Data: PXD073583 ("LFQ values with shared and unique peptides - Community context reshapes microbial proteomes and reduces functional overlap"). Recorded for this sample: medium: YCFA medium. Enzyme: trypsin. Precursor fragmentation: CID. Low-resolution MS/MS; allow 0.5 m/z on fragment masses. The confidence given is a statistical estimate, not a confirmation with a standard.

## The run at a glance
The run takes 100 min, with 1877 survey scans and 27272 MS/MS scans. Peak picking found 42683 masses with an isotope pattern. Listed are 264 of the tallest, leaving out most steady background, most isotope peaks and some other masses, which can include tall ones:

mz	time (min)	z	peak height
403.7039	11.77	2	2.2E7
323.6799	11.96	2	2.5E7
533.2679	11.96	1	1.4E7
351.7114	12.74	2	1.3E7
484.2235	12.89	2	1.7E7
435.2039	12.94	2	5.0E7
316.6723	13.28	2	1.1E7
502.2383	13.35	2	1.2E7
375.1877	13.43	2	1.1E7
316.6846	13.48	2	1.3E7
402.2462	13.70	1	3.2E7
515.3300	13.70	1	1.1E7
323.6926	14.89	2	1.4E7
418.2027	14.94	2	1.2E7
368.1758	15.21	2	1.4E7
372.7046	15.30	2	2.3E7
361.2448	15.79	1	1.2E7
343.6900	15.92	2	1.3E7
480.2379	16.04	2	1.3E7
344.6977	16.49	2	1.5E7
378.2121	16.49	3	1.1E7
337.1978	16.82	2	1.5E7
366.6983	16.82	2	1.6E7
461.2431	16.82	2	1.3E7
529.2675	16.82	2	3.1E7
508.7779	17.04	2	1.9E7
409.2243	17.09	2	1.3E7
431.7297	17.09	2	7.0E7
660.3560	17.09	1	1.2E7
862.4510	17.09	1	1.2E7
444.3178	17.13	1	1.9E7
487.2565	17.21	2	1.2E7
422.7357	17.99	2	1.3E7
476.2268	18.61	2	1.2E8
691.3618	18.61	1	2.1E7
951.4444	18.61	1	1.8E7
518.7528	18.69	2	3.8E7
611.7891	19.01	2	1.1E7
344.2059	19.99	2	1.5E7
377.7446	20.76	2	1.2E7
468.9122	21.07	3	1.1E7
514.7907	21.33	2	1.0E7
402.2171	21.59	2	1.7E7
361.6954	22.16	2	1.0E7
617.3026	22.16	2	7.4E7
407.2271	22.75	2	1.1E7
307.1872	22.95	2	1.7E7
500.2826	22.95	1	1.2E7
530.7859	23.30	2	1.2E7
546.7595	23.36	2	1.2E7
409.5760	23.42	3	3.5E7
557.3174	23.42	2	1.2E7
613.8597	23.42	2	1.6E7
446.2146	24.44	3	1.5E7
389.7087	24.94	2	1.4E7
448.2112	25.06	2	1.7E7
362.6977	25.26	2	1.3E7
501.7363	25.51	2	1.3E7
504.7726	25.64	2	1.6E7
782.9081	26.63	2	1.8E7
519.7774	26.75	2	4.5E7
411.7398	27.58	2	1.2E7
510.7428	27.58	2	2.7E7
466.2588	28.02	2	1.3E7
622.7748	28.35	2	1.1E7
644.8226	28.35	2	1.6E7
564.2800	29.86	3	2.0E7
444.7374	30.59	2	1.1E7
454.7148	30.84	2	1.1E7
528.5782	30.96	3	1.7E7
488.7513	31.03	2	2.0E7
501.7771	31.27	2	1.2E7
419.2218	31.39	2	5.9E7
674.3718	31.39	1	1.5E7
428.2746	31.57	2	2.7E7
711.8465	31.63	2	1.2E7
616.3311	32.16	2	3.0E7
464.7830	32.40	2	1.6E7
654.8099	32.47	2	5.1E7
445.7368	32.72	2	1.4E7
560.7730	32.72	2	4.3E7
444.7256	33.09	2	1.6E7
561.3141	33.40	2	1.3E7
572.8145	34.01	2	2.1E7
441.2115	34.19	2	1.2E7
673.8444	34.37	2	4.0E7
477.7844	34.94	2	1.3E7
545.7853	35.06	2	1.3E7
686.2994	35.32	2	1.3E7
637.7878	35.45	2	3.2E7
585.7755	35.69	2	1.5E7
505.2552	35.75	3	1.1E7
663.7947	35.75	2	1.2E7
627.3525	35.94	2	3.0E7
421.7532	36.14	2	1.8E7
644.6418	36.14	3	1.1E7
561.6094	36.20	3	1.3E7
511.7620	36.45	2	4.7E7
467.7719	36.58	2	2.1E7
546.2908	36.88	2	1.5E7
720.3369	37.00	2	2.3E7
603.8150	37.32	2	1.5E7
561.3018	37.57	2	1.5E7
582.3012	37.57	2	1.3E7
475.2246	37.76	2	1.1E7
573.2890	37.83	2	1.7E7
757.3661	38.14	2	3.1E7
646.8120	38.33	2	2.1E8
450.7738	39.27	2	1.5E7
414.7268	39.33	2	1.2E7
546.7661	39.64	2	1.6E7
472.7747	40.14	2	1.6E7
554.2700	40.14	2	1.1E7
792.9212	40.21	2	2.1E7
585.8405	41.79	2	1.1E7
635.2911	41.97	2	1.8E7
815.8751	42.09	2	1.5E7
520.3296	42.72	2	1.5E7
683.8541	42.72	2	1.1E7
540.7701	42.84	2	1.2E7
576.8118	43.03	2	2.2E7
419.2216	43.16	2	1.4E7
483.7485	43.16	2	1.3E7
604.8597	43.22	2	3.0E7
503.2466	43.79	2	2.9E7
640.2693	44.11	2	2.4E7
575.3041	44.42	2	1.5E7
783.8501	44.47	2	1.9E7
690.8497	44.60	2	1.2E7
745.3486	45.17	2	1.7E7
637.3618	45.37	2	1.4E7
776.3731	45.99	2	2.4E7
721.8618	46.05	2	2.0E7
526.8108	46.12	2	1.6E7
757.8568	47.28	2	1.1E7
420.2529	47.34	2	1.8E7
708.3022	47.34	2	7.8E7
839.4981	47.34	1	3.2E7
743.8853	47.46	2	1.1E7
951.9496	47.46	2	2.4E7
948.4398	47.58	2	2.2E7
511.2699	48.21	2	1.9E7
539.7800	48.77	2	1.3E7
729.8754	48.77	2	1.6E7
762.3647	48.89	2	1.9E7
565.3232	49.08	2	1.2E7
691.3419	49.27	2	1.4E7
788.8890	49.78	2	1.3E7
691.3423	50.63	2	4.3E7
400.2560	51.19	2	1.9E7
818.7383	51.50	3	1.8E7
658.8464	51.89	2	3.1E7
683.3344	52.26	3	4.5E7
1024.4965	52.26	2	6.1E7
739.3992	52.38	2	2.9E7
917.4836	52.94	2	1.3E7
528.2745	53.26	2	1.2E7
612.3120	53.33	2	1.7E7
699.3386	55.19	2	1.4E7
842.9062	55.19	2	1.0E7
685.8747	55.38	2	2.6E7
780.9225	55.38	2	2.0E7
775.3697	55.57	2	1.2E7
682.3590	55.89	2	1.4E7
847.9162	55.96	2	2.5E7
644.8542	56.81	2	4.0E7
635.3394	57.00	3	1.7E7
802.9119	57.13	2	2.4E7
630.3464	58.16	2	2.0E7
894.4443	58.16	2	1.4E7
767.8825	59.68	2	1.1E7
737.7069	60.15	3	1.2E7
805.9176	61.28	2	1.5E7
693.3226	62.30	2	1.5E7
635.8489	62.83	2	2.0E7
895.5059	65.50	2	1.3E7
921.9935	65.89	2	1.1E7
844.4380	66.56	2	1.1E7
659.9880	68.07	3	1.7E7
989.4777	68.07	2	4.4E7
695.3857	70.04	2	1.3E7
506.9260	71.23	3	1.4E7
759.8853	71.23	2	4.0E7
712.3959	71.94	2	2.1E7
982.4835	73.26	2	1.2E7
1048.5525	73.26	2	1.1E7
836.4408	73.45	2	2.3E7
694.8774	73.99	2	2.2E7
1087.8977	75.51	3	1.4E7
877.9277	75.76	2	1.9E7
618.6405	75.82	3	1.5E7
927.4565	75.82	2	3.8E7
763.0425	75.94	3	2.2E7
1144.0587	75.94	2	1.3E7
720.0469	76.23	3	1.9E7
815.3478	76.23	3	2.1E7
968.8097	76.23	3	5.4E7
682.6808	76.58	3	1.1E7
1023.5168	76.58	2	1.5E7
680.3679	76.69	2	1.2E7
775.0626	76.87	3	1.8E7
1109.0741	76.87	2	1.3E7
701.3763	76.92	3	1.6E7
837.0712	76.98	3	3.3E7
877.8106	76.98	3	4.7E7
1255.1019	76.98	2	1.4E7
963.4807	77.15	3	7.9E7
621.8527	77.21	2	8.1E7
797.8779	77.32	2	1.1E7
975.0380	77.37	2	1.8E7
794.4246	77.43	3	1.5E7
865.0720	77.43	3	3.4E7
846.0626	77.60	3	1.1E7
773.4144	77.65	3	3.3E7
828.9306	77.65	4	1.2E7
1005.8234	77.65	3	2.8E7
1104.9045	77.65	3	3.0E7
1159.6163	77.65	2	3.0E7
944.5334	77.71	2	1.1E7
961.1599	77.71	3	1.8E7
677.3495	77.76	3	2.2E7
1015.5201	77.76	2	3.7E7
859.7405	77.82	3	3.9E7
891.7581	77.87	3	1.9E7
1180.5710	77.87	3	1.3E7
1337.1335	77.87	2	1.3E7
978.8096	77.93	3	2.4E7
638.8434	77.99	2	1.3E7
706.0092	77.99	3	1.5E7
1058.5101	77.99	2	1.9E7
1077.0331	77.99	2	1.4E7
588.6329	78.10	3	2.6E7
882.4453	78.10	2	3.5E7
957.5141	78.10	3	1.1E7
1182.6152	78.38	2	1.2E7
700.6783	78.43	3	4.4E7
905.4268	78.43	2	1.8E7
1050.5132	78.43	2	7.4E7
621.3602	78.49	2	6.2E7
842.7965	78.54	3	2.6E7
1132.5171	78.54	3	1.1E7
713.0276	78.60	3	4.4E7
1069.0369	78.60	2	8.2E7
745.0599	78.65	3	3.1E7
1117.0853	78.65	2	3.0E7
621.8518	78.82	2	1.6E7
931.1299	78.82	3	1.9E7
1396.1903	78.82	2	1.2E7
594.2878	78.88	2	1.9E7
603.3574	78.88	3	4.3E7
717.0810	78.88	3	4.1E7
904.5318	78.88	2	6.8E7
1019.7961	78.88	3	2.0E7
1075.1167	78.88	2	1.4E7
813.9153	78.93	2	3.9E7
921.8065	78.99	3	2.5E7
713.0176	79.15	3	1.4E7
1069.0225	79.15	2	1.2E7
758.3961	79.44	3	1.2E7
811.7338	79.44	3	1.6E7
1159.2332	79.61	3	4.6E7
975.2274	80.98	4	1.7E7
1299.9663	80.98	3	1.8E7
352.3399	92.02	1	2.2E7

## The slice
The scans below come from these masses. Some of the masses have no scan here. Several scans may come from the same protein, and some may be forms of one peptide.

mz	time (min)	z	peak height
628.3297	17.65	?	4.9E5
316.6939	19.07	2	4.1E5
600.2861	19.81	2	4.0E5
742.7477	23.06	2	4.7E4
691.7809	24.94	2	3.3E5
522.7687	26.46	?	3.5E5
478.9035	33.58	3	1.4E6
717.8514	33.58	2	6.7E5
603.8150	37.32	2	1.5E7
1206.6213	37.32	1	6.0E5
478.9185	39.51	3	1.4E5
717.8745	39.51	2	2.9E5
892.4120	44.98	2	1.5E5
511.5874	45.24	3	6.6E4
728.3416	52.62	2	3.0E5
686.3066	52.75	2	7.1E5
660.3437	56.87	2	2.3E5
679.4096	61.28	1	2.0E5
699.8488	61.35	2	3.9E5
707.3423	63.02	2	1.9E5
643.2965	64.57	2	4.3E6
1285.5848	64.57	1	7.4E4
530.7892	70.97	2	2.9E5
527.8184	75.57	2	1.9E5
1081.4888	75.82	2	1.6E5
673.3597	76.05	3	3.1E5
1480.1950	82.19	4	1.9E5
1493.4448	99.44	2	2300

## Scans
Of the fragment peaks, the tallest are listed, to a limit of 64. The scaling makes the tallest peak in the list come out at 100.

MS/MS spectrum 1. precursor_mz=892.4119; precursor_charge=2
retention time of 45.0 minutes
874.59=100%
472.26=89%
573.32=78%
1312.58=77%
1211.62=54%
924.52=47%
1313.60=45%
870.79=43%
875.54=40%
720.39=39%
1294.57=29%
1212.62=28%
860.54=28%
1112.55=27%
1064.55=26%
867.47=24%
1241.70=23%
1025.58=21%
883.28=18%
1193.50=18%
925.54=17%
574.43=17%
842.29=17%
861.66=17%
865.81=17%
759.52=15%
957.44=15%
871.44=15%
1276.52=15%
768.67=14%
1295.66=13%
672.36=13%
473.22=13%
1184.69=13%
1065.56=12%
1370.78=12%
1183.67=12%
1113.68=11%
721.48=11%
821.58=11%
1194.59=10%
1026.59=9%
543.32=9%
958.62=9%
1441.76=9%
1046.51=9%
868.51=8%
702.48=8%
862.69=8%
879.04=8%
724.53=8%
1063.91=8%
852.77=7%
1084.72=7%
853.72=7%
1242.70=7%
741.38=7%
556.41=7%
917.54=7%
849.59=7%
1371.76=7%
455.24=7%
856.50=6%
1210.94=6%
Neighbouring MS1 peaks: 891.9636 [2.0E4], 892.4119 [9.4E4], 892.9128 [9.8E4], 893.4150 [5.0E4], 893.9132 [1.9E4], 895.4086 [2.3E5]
Fragment ions: 455.24 -> y4-NH3; 472.26 -> y4; 473.22 -> y4 isotope; 543.32 -> b6; 556.41 -> y5-NH3; 573.32 -> y5; 574.43 -> y5 isotope; 672.36 -> b7; 702.48 -> y6-H2O; 720.39 -> y6; 721.48 -> y6 isotope; 741.38 -> b8-H2O; 821.58 -> y15 2+; 849.59 -> y7-H2O; 860.54 -> b9; 861.66 -> b9 isotope; 867.47 -> y7; 868.51 -> y7 isotope; 917.54 -> b10; 924.52 -> y8; 925.54 -> y8 isotope; 1025.58 -> y9; 1026.59 -> y9 isotope; 1046.51 -> b11-H2O; 1064.55 -> b11; 1065.56 -> b11 isotope; 1112.55 -> y10; 1113.68 -> y10 isotope; 1193.50 -> b12-H2O; 1194.59 -> b12-H2O isotope; 1211.62 -> b12; 1212.62 -> b12 isotope; 1241.70 -> y11; 1242.70 -> y11 isotope; 1294.57 -> b13-H2O; 1295.66 -> b13-H2O isotope; 1312.58 -> b13; 1313.60 -> b13 isotope; 1370.78 -> y12; 1371.76 -> y12 isotope; 1441.76 -> y13
Best candidate: AAEAAEESTGFFTPNNK [firm]

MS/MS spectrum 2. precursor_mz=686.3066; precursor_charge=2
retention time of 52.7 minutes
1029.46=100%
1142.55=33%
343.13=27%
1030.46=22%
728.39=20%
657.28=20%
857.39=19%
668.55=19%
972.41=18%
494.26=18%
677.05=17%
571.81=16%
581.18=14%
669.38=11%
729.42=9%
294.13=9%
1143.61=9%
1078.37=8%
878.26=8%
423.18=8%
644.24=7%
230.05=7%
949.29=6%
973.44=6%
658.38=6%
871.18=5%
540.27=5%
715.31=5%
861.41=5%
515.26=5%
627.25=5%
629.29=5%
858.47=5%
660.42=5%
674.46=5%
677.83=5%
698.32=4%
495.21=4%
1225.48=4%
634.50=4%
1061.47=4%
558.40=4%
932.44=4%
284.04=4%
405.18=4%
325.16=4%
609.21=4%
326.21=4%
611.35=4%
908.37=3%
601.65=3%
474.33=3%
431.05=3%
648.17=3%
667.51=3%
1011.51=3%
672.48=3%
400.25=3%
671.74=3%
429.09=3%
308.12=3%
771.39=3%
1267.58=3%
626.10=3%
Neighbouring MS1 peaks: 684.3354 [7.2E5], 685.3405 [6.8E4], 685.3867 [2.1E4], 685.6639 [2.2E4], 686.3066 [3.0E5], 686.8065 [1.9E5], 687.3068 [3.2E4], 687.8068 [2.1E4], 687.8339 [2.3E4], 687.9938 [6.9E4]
Fragment ions: 230.05 -> b2; 294.13 -> y2; 325.16 -> b3-H2O; 343.13 -> b3; 400.25 -> b4; 405.18 -> y3-H2O; 423.18 -> y3; 494.26 -> y4; 495.21 -> y4 isotope; 571.81 -> y10 2+; 627.25 -> b6-NH3; 629.29 -> y11 2+; 644.24 -> b6; 657.28 -> y5; 658.38 -> y5 isotope; 677.05 -> parent-H2O 2+; 698.32 -> b7-NH3; 715.31 -> b7; 728.39 -> y6; 729.42 -> y6 isotope; 857.39 -> y7; 858.47 -> y7 isotope; 878.26 -> b8; 949.29 -> b9; 972.41 -> y8; 973.44 -> y8 isotope; 1029.46 -> y9; 1030.46 -> y9 isotope; 1061.47 -> b10-NH3; 1078.37 -> b10; 1142.55 -> y10; 1143.61 -> y10 isotope; 1225.48 -> b11
Best candidate: NDLGDEAYAEFK [firm]

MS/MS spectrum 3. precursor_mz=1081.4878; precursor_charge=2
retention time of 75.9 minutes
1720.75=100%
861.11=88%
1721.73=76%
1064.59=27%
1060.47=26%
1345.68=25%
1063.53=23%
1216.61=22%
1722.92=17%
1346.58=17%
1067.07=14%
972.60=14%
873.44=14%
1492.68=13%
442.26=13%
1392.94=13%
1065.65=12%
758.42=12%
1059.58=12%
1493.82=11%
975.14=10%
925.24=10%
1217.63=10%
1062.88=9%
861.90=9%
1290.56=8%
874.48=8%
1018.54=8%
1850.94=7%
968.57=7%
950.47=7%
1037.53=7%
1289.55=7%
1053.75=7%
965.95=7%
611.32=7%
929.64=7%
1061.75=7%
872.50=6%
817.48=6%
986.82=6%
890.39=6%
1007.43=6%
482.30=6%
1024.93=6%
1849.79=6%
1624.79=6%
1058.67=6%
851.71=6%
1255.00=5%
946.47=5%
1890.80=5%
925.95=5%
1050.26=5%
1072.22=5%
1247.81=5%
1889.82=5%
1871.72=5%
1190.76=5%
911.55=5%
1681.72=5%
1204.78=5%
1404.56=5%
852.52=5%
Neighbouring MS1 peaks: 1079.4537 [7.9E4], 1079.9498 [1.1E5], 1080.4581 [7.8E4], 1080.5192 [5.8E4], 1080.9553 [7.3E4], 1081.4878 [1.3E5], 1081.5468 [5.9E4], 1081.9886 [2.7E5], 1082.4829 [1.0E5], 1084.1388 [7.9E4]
Fragment ions: 442.26 -> b4; 482.30 -> y4; 611.32 -> y5; 758.42 -> y6; 817.48 -> b7; 861.11 -> y14 2+; 873.44 -> y7; 874.48 -> y7 isotope; 946.47 -> b8; 965.95 -> y16-H2O 2+; 972.60 -> y8; 975.14 -> y16 2+; 1216.61 -> y10; 1217.63 -> y10 isotope; 1289.55 -> b11; 1345.68 -> y11; 1346.58 -> y11 isotope; 1404.56 -> b12; 1492.68 -> y12; 1493.82 -> y12 isotope; 1720.75 -> y14; 1721.73 -> y14 isotope; 1849.79 -> y15; 1850.94 -> y15 isotope
Best candidate: VNVEPMFEEDVDFETFSK [firm]

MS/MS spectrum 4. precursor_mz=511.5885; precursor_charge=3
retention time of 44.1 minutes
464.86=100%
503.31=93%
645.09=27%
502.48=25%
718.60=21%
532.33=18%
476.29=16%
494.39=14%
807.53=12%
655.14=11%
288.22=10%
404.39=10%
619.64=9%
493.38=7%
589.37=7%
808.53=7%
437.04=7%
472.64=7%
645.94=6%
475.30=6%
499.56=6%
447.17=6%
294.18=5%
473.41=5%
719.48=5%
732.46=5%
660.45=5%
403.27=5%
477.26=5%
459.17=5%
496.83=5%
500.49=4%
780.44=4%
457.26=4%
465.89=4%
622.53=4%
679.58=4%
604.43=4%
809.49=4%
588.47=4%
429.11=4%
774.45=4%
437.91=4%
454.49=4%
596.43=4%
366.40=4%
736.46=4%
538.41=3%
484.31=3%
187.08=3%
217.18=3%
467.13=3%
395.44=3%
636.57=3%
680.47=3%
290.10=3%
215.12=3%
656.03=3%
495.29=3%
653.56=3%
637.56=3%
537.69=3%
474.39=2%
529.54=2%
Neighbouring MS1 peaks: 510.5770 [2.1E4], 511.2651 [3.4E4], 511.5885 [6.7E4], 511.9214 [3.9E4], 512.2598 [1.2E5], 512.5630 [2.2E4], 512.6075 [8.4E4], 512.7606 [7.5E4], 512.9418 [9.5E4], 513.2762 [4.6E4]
Fragment ions: 217.18 -> a2; 290.10 -> y2; 476.29 -> y4; 477.26 -> y4 isotope; 589.37 -> y5; 596.43 -> b5; 645.09 -> y11 2+; 660.45 -> y6; 718.60 -> y12 2+; 774.45 -> y7
Best candidate: PFITHYNALGEDR [firm]

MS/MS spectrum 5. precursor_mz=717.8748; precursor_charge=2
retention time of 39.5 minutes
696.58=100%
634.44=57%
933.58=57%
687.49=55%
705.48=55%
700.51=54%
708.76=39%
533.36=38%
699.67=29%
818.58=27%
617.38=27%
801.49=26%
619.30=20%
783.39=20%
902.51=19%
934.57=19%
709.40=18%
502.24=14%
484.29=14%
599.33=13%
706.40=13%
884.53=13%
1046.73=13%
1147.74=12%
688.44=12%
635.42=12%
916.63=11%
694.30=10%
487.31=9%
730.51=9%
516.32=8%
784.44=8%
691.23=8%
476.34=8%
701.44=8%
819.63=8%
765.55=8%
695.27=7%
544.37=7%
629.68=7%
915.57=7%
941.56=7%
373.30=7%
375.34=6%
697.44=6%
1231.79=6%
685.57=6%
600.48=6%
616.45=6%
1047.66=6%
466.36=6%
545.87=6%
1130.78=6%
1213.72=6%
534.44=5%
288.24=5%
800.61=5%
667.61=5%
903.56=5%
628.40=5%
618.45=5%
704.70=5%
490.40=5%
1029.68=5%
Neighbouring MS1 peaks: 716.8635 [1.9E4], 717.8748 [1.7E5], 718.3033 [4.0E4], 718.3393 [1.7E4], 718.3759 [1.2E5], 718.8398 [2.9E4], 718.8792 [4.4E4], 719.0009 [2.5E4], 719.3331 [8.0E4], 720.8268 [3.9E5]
Fragment ions: 288.24 -> b3; 375.34 -> y3; 476.34 -> y4; 484.29 -> b5-H2O; 502.24 -> b5; 516.32 -> y5-NH3; 533.36 -> y5; 534.44 -> y5 isotope; 599.33 -> b6-H2O; 600.48 -> b6-H2O isotope; 616.45 -> y6-H2O; 617.38 -> b6; 618.45 -> b6 isotope; 634.44 -> y6; 635.42 -> y6 isotope; 667.61 -> y13 2+; 705.48 -> y7; 706.40 -> y7 isotope; 708.76 -> parent-H2O 2+; 730.51 -> b7; 783.39 -> b8-H2O; 784.44 -> b8-H2O isotope; 800.61 -> y8-H2O; 801.49 -> b8; 818.58 -> y8; 819.63 -> y8 isotope; 884.53 -> b9-H2O; 902.51 -> b9; 903.56 -> b9 isotope; 915.57 -> y9-H2O; 916.63 -> y9-NH3; 933.58 -> y9; 934.57 -> y9 isotope; 941.56 -> b10-H2O; 1029.68 -> y10-NH3; 1046.73 -> y10; 1047.66 -> y10 isotope; 1130.78 -> y11-NH3; 1147.74 -> y11; 1213.72 -> b12-H2O; 1231.79 -> b12
Best candidate: TGETLDLATGTK(carb)GK [good]

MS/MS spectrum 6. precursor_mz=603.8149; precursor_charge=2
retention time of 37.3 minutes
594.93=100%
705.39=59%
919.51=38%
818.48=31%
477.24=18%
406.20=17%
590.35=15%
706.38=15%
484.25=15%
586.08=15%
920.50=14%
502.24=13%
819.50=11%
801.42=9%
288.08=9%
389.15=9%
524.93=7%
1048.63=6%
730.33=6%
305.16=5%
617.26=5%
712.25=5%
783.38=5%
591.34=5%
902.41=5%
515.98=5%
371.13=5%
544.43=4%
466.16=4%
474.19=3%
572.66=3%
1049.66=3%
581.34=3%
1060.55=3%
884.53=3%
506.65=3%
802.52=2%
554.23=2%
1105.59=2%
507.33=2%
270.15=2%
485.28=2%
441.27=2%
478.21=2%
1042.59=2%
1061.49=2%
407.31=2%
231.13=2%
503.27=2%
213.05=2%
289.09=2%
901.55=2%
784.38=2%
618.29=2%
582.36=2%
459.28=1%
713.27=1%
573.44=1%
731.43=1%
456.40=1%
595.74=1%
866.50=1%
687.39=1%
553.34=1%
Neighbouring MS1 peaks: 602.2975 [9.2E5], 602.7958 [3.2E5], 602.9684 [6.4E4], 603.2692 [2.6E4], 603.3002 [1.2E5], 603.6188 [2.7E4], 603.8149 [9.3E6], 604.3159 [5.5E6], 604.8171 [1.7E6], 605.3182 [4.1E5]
Compared with scan 5, the neutral mass is about 228.12 Da lighter. Shared peaks include scan 5's b3, b5, b6, b7, b8 and b9. Moved by the same mass: scan 5's y5 to 305.16 (y3 here), y6 to 406.20 (y4 here), y7 to 477.24 (y5 here), y8 to 590.35 (y6 here), y9 to 705.39 (y7 here).
Fragment ions: 270.15 -> b3-H2O; 288.08 -> b3; 305.16 -> y3; 371.13 -> b4-H2O; 389.15 -> b4; 406.20 -> y4; 407.31 -> y4 isotope; 474.19 -> a5; 477.24 -> y5; 478.21 -> y5 isotope; 484.25 -> b5-H2O; 485.28 -> b5-H2O isotope; 502.24 -> b5; 503.27 -> b5 isotope; 524.93 -> y10 2+; 590.35 -> y6; 591.34 -> y6 isotope; 594.93 -> parent-H2O 2+; 617.26 -> b6; 618.29 -> b6 isotope; 687.39 -> y7-H2O; 705.39 -> y7; 706.38 -> y7 isotope; 712.25 -> b7-H2O; 713.27 -> b7-H2O isotope; 730.33 -> b7; 731.43 -> b7 isotope; 783.38 -> b8-H2O; 784.38 -> b8-H2O isotope; 801.42 -> b8; 802.52 -> b8 isotope; 818.48 -> y8; 819.50 -> y8 isotope; 884.53 -> b9-H2O; 902.41 -> b9; 919.51 -> y9; 920.50 -> y9 isotope; 1042.59 -> b11-H2O; 1048.63 -> y10; 1049.66 -> y10 isotope; 1060.55 -> b11; 1061.49 -> b11 isotope; 1105.59 -> y11
Best candidate: TGETLDLATGTK [firm]

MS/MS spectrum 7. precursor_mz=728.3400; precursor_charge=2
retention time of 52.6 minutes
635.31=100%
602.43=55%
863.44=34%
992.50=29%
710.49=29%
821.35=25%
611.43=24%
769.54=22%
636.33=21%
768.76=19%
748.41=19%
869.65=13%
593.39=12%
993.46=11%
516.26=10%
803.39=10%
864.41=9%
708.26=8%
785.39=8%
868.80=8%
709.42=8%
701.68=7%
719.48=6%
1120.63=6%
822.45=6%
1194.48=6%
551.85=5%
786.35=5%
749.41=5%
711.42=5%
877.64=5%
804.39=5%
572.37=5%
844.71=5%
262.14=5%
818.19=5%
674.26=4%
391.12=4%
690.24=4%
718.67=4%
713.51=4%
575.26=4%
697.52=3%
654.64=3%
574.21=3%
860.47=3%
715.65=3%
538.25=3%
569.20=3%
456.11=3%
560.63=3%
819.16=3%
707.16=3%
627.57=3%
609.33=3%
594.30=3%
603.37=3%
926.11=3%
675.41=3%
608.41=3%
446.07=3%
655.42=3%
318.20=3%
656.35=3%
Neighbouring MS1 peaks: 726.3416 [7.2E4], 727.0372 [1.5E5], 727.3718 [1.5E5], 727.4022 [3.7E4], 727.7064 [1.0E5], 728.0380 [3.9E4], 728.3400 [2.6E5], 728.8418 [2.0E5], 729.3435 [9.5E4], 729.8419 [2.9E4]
Fragment ions: 262.14 -> y2; 318.20 -> b3-H2O; 391.12 -> y3; 538.25 -> y4; 575.26 -> b5-H2O; 593.39 -> b5; 594.30 -> b5 isotope; 602.43 -> y10-H2O 2+; 611.43 -> y10 2+; 635.31 -> y5; 636.33 -> y5 isotope; 690.24 -> b6-H2O; 708.26 -> b6; 719.48 -> parent-H2O 2+; 748.41 -> y6; 749.41 -> y6 isotope; 803.39 -> b7-H2O; 821.35 -> b7; 822.45 -> b7 isotope; 863.44 -> y7; 864.41 -> y7 isotope; 992.50 -> y8; 993.46 -> y8 isotope; 1120.63 -> y9; 1194.48 -> b10
Best candidate: FSTQEDLPFESR [firm]

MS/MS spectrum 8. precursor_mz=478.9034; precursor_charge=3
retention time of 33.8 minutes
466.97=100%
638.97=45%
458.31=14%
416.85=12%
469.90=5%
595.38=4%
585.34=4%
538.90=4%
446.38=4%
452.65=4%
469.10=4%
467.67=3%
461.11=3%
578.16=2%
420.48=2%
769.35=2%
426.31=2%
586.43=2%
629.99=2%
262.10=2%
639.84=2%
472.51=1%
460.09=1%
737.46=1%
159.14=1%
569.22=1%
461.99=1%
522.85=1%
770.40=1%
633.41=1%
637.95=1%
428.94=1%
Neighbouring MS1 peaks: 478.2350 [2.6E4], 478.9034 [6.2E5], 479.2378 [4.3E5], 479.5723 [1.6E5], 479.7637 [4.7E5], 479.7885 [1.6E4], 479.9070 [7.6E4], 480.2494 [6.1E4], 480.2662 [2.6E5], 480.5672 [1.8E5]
Fragment ions: 416.85 -> y7 2+; 426.31 -> y11 3+; 538.90 -> y9 2+; 585.34 -> b6-H2O; 586.43 -> b6-H2O isotope; 595.38 -> y10 2+; 638.97 -> y11 2+
Best candidate: GTSLEDAKELEDK [firm]

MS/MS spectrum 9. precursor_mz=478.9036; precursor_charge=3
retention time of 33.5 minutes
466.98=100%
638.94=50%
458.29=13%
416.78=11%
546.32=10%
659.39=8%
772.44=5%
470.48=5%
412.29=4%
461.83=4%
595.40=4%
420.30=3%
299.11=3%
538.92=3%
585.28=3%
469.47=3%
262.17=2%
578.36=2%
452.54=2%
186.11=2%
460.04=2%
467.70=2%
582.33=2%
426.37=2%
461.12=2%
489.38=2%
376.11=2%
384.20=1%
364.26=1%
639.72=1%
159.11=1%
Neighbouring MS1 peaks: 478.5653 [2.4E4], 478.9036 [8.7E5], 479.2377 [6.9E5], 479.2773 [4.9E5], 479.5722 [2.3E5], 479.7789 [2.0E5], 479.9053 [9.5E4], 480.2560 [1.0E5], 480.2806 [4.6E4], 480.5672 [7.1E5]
Same precursor as scan 8 and at about the same time. Recurring here: scan 8's y7 2+, y9 2+, y10 2+ and y11 2+.
Fragment ions: 159.11 -> b2; 262.17 -> y2; 416.78 -> y7 2+; 538.92 -> y9 2+; 578.36 -> b11-H2O 2+; 585.28 -> b6-H2O; 595.40 -> y10 2+; 638.94 -> y11 2+
Best candidate: GTSLEDAKELEDK [good]

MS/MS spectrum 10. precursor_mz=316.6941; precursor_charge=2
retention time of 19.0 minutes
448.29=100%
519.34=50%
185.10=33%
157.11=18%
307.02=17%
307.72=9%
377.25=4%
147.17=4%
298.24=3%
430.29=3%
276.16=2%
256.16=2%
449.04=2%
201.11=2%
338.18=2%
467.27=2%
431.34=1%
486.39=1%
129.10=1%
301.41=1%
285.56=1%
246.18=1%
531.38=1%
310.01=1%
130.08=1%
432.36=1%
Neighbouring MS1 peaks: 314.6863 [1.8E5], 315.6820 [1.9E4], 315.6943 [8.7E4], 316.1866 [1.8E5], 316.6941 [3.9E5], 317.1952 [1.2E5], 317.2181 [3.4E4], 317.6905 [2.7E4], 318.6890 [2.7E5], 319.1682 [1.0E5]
Fragment ions: none made
Best candidate: unidentified

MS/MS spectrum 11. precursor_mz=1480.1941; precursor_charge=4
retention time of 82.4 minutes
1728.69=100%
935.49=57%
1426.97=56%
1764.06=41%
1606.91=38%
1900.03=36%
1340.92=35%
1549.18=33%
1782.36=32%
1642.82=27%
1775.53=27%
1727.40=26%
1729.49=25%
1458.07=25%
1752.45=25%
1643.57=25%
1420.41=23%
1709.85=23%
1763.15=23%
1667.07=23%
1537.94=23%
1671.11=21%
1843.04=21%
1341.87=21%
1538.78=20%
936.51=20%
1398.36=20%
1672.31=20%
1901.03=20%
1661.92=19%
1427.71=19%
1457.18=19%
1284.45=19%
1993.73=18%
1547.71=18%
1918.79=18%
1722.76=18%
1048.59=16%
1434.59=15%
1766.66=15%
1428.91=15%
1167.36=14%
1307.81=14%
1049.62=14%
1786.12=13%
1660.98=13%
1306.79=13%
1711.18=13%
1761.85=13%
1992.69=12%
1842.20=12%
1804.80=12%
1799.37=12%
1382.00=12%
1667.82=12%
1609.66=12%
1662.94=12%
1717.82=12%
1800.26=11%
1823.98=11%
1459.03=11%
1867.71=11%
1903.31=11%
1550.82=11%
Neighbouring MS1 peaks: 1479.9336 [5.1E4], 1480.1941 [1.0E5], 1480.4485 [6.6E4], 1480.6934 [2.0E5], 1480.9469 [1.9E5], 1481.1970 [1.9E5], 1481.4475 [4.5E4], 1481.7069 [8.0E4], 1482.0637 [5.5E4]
Fragment ions: none made
Best candidate: unknown

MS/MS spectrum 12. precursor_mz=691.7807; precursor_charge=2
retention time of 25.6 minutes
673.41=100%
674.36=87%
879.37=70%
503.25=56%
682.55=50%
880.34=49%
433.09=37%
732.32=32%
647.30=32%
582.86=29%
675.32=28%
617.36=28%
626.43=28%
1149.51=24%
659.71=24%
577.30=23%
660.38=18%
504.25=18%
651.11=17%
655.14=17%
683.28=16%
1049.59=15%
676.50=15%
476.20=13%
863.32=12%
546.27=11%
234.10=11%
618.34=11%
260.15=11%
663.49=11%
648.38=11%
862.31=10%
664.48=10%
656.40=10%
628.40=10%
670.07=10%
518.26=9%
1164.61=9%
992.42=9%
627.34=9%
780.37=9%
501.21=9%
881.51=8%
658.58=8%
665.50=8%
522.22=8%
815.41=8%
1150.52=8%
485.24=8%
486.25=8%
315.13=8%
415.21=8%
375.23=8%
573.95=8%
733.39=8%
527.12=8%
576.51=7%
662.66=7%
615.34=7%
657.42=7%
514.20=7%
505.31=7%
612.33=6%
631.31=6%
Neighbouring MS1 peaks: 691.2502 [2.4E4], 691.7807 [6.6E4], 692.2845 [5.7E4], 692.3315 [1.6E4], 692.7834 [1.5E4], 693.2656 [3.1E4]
Fragment ions: none made
Best candidate: no confident match

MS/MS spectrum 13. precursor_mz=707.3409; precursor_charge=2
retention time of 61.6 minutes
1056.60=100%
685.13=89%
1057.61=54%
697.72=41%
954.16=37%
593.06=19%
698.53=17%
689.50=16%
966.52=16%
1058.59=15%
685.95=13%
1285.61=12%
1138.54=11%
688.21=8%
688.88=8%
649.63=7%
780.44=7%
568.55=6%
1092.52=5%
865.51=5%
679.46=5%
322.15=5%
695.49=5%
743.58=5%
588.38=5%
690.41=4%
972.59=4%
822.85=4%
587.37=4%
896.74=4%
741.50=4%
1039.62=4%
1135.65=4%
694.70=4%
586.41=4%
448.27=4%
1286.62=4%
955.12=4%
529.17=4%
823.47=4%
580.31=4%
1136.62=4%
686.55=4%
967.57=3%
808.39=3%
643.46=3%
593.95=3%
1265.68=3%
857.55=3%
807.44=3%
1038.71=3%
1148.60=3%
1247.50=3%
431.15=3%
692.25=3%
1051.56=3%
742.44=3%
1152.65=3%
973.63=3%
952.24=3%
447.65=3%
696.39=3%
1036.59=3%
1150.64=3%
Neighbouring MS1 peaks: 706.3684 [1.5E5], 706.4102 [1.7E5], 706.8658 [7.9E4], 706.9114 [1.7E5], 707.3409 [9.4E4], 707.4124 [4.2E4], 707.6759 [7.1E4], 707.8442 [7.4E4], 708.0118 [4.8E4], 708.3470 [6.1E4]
Fragment ions: 322.15 -> y2; 431.15 -> b4-NH3; 448.27 -> b4; 580.31 -> y4; 643.46 -> y10 2+; 679.46 -> y5; 780.44 -> y6; 966.52 -> y7; 967.57 -> y7 isotope; 1092.52 -> b9; 1138.54 -> y9; 1285.61 -> y10; 1286.62 -> y10 isotope
Best candidate: KFGDWTVEEFR [good]

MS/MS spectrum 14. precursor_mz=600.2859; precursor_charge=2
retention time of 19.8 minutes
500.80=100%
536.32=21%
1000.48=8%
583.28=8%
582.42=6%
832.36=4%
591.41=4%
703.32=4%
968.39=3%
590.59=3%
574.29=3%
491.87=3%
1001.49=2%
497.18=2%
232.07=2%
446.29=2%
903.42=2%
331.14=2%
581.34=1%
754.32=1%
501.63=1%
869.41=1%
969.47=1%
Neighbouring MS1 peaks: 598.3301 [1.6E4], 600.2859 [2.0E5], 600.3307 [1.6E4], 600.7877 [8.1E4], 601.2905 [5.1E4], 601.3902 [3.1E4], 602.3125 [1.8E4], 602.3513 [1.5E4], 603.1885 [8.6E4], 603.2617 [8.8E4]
Fragment ions: 232.07 -> y2; 331.14 -> y3; 446.29 -> y4; 491.87 -> y9-H2O 2+; 497.18 -> b6; 500.80 -> y9 2+; 536.32 -> y10 2+; 574.29 -> y5; 591.41 -> parent-H2O 2+; 703.32 -> y6; 754.32 -> b8; 832.36 -> y7; 869.41 -> b9; 968.39 -> b10; 969.47 -> b10 isotope; 1000.48 -> y9; 1001.49 -> y9 isotope
Best candidate: GAAPAEEQDVGR [firm]

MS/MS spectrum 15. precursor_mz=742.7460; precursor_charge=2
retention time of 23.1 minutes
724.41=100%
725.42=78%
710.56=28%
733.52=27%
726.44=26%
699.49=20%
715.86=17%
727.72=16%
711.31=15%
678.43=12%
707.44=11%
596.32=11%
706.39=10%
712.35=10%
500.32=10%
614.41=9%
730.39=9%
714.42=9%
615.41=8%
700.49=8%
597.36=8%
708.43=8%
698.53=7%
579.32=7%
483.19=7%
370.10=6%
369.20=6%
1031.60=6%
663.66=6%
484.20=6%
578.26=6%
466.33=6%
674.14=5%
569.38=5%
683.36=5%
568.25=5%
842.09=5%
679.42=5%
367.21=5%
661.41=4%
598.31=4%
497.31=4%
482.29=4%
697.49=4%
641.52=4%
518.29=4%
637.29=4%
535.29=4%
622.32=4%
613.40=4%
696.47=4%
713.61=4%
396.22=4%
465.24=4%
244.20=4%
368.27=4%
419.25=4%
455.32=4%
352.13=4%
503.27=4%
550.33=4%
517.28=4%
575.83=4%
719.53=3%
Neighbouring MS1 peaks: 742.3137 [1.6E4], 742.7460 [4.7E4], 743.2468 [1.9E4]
Fragment ions: none made
Best candidate: unidentified

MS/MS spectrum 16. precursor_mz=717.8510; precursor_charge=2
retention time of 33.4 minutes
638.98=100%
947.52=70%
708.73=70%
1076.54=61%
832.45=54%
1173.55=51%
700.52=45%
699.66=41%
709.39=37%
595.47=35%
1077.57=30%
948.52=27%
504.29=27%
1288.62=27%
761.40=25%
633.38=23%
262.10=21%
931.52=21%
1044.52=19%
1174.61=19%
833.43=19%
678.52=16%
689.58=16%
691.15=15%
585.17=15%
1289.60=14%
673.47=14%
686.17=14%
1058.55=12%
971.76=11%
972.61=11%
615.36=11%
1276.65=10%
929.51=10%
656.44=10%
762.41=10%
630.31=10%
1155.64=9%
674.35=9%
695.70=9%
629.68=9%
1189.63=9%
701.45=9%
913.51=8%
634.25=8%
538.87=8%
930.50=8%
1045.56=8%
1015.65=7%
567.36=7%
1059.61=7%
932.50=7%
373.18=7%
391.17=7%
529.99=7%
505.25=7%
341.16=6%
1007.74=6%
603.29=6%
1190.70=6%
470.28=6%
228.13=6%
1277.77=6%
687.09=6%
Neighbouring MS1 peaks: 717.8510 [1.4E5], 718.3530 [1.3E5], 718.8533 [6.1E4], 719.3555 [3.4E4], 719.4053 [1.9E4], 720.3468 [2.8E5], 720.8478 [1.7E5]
Same neutral mass as scan 8, at another charge and at about the same time. Shared peaks include scan 8's y9 2+, y10 2+ and y11 2+.
Fragment ions: 228.13 -> b3-H2O; 262.10 -> y2; 341.16 -> b4-H2O; 373.18 -> y3-H2O; 391.17 -> y3; 470.28 -> b5-H2O; 504.29 -> y4; 505.25 -> y4 isotope; 538.87 -> y9 2+; 595.47 -> y10 2+; 603.29 -> b6; 615.36 -> y5-H2O; 633.38 -> y5; 634.25 -> y5 isotope; 638.98 -> y11 2+; 674.35 -> b7; 689.58 -> y12 2+; 708.73 -> parent-H2O 2+; 761.40 -> y6; 762.41 -> y6 isotope; 832.45 -> y7; 833.43 -> y7 isotope; 913.51 -> b9-H2O; 929.51 -> y8-H2O; 931.52 -> b9; 932.50 -> b9 isotope; 947.52 -> y8; 948.52 -> y8 isotope; 1044.52 -> b10; 1045.56 -> b10 isotope; 1058.55 -> y9-H2O; 1059.61 -> y9-H2O isotope; 1076.54 -> y9; 1077.57 -> y9 isotope; 1155.64 -> b11-H2O; 1173.55 -> b11; 1174.61 -> b11 isotope; 1189.63 -> y10; 1190.70 -> y10 isotope; 1276.65 -> y11; 1277.77 -> y11 isotope; 1288.62 -> b12; 1289.60 -> b12 isotope
Best candidate: GTSLEDAKELEDK [firm]

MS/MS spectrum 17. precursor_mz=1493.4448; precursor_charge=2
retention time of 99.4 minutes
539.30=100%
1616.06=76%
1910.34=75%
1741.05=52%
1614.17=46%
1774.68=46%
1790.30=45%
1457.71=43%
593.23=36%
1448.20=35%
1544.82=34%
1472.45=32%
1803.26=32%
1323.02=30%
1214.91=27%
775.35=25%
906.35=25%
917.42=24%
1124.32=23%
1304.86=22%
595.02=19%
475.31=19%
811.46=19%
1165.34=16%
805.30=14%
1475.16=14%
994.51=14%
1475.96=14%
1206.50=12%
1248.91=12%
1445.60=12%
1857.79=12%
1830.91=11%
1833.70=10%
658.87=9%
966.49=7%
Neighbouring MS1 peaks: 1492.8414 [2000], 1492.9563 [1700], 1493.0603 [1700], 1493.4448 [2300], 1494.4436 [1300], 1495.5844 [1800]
Fragment ions: none made
Best candidate: no confident match

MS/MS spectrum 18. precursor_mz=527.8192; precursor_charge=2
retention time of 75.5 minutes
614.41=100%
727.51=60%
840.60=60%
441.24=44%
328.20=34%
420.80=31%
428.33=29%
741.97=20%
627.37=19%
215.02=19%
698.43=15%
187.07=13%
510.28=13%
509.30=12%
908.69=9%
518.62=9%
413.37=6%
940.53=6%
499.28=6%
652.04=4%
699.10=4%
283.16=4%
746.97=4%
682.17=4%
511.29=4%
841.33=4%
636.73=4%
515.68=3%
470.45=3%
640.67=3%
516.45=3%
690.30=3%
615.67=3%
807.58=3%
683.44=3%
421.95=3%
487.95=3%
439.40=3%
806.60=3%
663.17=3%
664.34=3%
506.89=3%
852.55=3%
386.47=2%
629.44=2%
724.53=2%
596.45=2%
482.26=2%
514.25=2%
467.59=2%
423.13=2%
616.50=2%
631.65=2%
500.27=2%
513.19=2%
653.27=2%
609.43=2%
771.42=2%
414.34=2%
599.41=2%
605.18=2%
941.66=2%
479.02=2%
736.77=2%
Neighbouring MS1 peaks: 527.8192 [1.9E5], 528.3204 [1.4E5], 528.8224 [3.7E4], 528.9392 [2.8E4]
Fragment ions: 187.07 -> a2; 215.02 -> b2 or y4 2+; 328.20 -> b3; 420.80 -> y7 2+; 428.33 -> y4; 441.24 -> b4; 518.62 -> parent-H2O 2+; 609.43 -> b5-H2O; 614.41 -> y5; 627.37 -> b5; 724.53 -> b6; 727.51 -> y6; 840.60 -> y7; 908.69 -> b8
Best candidate: DVLLWPALK [firm]

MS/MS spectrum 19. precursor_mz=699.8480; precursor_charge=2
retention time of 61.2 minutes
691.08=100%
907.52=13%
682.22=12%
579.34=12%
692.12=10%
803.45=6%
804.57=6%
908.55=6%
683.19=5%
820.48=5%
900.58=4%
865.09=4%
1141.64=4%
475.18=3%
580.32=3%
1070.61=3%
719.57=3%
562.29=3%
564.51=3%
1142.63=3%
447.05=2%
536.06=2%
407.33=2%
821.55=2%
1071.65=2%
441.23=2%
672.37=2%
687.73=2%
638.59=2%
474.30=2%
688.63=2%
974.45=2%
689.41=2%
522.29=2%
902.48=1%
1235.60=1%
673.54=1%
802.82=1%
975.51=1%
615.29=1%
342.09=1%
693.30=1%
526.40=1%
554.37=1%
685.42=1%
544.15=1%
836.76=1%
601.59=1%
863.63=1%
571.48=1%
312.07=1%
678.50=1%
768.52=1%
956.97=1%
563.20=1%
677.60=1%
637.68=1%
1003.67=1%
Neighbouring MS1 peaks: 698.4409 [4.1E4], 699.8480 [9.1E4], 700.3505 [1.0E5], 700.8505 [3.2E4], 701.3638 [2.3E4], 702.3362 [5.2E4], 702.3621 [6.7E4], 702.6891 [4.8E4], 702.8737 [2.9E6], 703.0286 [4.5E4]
Fragment ions: 407.33 -> y3; 475.18 -> b4-NH3; 536.06 -> y9 2+; 579.34 -> y5 or b5; 691.08 -> parent-H2O 2+; 907.52 -> y8; 908.55 -> y8 isotope; 1070.61 -> y9; 1071.65 -> y9 isotope; 1141.64 -> y10; 1142.63 -> y10 isotope
Best candidate: QEAYSQIGDFLK [firm]

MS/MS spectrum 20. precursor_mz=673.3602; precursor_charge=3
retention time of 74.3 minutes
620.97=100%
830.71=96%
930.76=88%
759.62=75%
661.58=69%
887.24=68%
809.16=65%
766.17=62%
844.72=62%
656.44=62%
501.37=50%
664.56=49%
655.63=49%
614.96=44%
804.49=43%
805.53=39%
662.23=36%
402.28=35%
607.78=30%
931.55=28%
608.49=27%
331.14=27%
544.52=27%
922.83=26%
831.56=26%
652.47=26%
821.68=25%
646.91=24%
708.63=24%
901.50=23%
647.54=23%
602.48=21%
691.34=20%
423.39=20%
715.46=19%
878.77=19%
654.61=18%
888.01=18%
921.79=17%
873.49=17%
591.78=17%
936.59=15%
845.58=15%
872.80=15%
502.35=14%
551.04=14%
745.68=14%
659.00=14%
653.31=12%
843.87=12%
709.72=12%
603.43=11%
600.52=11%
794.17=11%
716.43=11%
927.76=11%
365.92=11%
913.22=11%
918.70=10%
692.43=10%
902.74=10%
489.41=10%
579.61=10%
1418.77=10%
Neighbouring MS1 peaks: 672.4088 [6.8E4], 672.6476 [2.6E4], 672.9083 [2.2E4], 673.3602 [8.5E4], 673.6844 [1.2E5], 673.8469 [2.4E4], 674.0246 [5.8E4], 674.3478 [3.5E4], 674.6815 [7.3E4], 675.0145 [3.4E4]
Compared with scan 9, this peptide measures about 583.37 Da heavier. Moved by the same mass, divided by the ion's charge: scan 9's y7 2+ to 708.63 (y13 2+ here), y9 2+ to 830.71 (y15 2+ here), y11 2+ to 930.76 (y17 2+ here).
Fragment ions: 365.92 -> y7 2+; 423.39 -> y8 2+; 489.41 -> y5; 544.52 -> y10 2+ or b15 3+; 591.78 -> y16 3+ or b17 3+; 602.48 -> y6; 620.97 -> y17 3+; 654.61 -> y18 3+; 708.63 -> y13 2+; 766.17 -> y14 2+; 830.71 -> y15 2+; 887.24 -> y16 2+ or b17 2+; 930.76 -> y17 2+; 936.59 -> b18 2+
Best candidate: GTSLEDAKELEDKLTAAVK [firm]

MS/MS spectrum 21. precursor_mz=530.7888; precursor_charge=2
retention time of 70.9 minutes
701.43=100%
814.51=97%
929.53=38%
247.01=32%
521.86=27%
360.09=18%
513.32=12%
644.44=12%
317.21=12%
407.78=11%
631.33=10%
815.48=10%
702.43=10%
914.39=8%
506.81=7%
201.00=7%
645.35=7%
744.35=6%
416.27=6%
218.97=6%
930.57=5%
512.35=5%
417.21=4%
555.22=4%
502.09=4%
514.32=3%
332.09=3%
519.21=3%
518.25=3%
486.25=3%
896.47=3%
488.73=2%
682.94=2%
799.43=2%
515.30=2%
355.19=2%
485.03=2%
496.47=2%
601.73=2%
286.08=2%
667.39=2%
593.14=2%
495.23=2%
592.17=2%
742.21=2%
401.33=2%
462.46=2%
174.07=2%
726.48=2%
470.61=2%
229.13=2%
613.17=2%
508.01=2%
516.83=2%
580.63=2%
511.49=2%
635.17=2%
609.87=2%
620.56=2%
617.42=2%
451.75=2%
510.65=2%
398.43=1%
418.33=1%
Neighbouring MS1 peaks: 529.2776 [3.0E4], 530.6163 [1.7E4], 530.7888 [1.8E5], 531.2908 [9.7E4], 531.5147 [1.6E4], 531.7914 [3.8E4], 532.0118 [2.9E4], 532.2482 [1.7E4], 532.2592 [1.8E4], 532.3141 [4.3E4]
Fragment ions: 247.01 -> b2; 317.21 -> y3; 332.09 -> a3; 360.09 -> b3; 407.78 -> y8 2+; 416.27 -> y4; 417.21 -> b4; 418.33 -> b4 isotope; 512.35 -> y5-NH3; 521.86 -> parent-H2O 2+; 644.44 -> y6; 701.43 -> y7; 702.43 -> y7 isotope; 744.35 -> b7; 814.51 -> y8; 815.48 -> y8 isotope; 896.47 -> b9-H2O; 914.39 -> b9; 929.53 -> y9; 930.57 -> y9 isotope
Best candidate: MDIGDIVGIK [firm]

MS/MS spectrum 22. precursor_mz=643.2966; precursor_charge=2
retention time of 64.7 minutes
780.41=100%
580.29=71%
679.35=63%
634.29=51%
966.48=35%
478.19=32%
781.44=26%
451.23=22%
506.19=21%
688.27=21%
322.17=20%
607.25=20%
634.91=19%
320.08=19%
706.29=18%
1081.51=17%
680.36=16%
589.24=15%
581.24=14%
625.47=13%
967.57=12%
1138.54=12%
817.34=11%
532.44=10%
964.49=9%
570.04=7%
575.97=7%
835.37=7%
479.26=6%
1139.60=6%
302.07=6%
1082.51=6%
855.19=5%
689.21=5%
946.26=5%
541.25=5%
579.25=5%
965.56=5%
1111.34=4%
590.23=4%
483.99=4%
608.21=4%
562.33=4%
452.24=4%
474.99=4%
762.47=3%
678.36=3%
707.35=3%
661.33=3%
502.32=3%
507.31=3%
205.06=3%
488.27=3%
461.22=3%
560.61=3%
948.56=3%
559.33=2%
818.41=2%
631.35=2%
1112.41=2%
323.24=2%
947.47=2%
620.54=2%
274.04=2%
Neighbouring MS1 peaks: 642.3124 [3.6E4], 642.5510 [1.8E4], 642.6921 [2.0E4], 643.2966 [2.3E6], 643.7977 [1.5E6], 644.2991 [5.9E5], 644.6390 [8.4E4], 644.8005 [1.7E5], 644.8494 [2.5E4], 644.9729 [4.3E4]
Compared with scan 13, this peptide measures about 128.09 Da lighter. Recurring here: scan 13's y2, y4, y5, y6, y7 and y9. Shifted by that mass: that scan's b4 to 320.08 (b3 here), b9 to 964.49 (b8 here).
Fragment ions: 205.06 -> b2; 302.07 -> b3-H2O; 320.08 -> b3; 322.17 -> y2; 451.23 -> y3; 452.24 -> y3 isotope; 478.19 -> a4; 488.27 -> b4-H2O; 506.19 -> b4; 507.31 -> b4 isotope; 532.44 -> y8-H2O 2+; 541.25 -> y8 2+; 562.33 -> y4-H2O; 579.25 -> a5; 580.29 -> y4; 581.24 -> y4 isotope; 589.24 -> b5-H2O; 590.23 -> b5-H2O isotope; 607.25 -> b5; 608.21 -> b5 isotope; 634.29 -> parent-H2O 2+; 661.33 -> y5-H2O; 678.36 -> a6; 679.35 -> y5; 680.36 -> y5 isotope; 688.27 -> b6-H2O; 689.21 -> b6-H2O isotope; 706.29 -> b6; 707.35 -> b6 isotope; 762.47 -> y6-H2O; 780.41 -> y6; 781.44 -> y6 isotope; 817.34 -> b7-H2O; 818.41 -> b7-H2O isotope; 835.37 -> b7; 948.56 -> y7-H2O; 964.49 -> b8; 965.56 -> b8 isotope; 966.48 -> y7; 967.57 -> y7 isotope; 1081.51 -> y8; 1082.51 -> y8 isotope; 1111.34 -> b9; 1112.41 -> b9 isotope; 1138.54 -> y9; 1139.60 -> y9 isotope
Best candidate: FGDWTVEEFR [firm]

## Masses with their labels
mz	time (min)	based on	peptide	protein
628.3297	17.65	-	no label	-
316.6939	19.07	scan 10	no label	-
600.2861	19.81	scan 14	GAAPAEEQDVGR	lysS
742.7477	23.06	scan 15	no label	-
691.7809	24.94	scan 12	no label	-
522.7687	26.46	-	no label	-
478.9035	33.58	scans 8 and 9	GTSLEDAKELEDK	Phosphoglucomutase (A0A1M6G7G0)
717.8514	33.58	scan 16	GTSLEDAKELEDK	Phosphoglucomutase (A0A1M6G7G0)
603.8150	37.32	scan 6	TGETLDLATGTK	Phosphoglucomutase (A0A1M6G7G0)
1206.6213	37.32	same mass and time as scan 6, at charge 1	TGETLDLATGTK	Phosphoglucomutase (A0A1M6G7G0)
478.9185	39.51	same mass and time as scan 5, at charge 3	TGETLDLATGTK(carb)GK	Phosphoglucomutase (A0A1M6G7G0)
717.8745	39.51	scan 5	TGETLDLATGTK(carb)GK	Phosphoglucomutase (A0A1M6G7G0)
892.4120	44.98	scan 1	AAEAAEESTGFFTPNNK	lysS
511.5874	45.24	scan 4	PFITHYNALGEDR	lysS
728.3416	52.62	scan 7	FSTQEDLPFESR	Peptidase propeptide and YPEB domain-containing protein (A0A1M5UWH6)
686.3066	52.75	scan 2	NDLGDEAYAEFK	lysS
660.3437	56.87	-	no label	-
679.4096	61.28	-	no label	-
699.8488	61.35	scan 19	QEAYSQIGDFLK	Peptidase propeptide and YPEB domain-containing protein (A0A1M5UWH6)
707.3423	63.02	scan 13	KFGDWTVEEFR	Phosphoglucomutase (A0A1M6G7G0)
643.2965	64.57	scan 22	FGDWTVEEFR	Phosphoglucomutase (A0A1M6G7G0)
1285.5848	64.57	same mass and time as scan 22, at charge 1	FGDWTVEEFR	Phosphoglucomutase (A0A1M6G7G0)
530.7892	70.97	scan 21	MDIGDIVGIK	lysS
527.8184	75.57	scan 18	DVLLWPALK	lysS
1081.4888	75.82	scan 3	VNVEPMFEEDVDFETFSK	lysS
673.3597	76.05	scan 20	GTSLEDAKELEDKLTAAVK	Phosphoglucomutase (A0A1M6G7G0)
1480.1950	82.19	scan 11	no label	-
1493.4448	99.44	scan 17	no label	-

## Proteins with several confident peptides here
- Scans 1, 2, 3, 4, 14, 18 and 21: 7 peptides of Lysine--tRNA ligase (lysS, A0A1M5ZXE0, Butyrivibrio fibrisolvens). These scans cover residues 10-21, 122-133, 135-144, 241-253, 513-521, 530-546 and 552-569 of its 671 residues.
- Scans 5, 6, 8, 9, 13, 16, 20 and 22: 6 peptides of Phosphoglucomutase (SAMN02745229_04039, A0A1M6G7G0, Butyrivibrio fibrisolvens). These scans cover residues 492-502, 506-519 and 557-575 of its 580 residues.
- Scans 7 and 19: 2 peptides of Peptidase propeptide and YPEB domain-containing protein (SAMN02745229_00770, A0A1M5UWH6, Butyrivibrio fibrisolvens). These scans cover residues 171-194 of its 386 residues.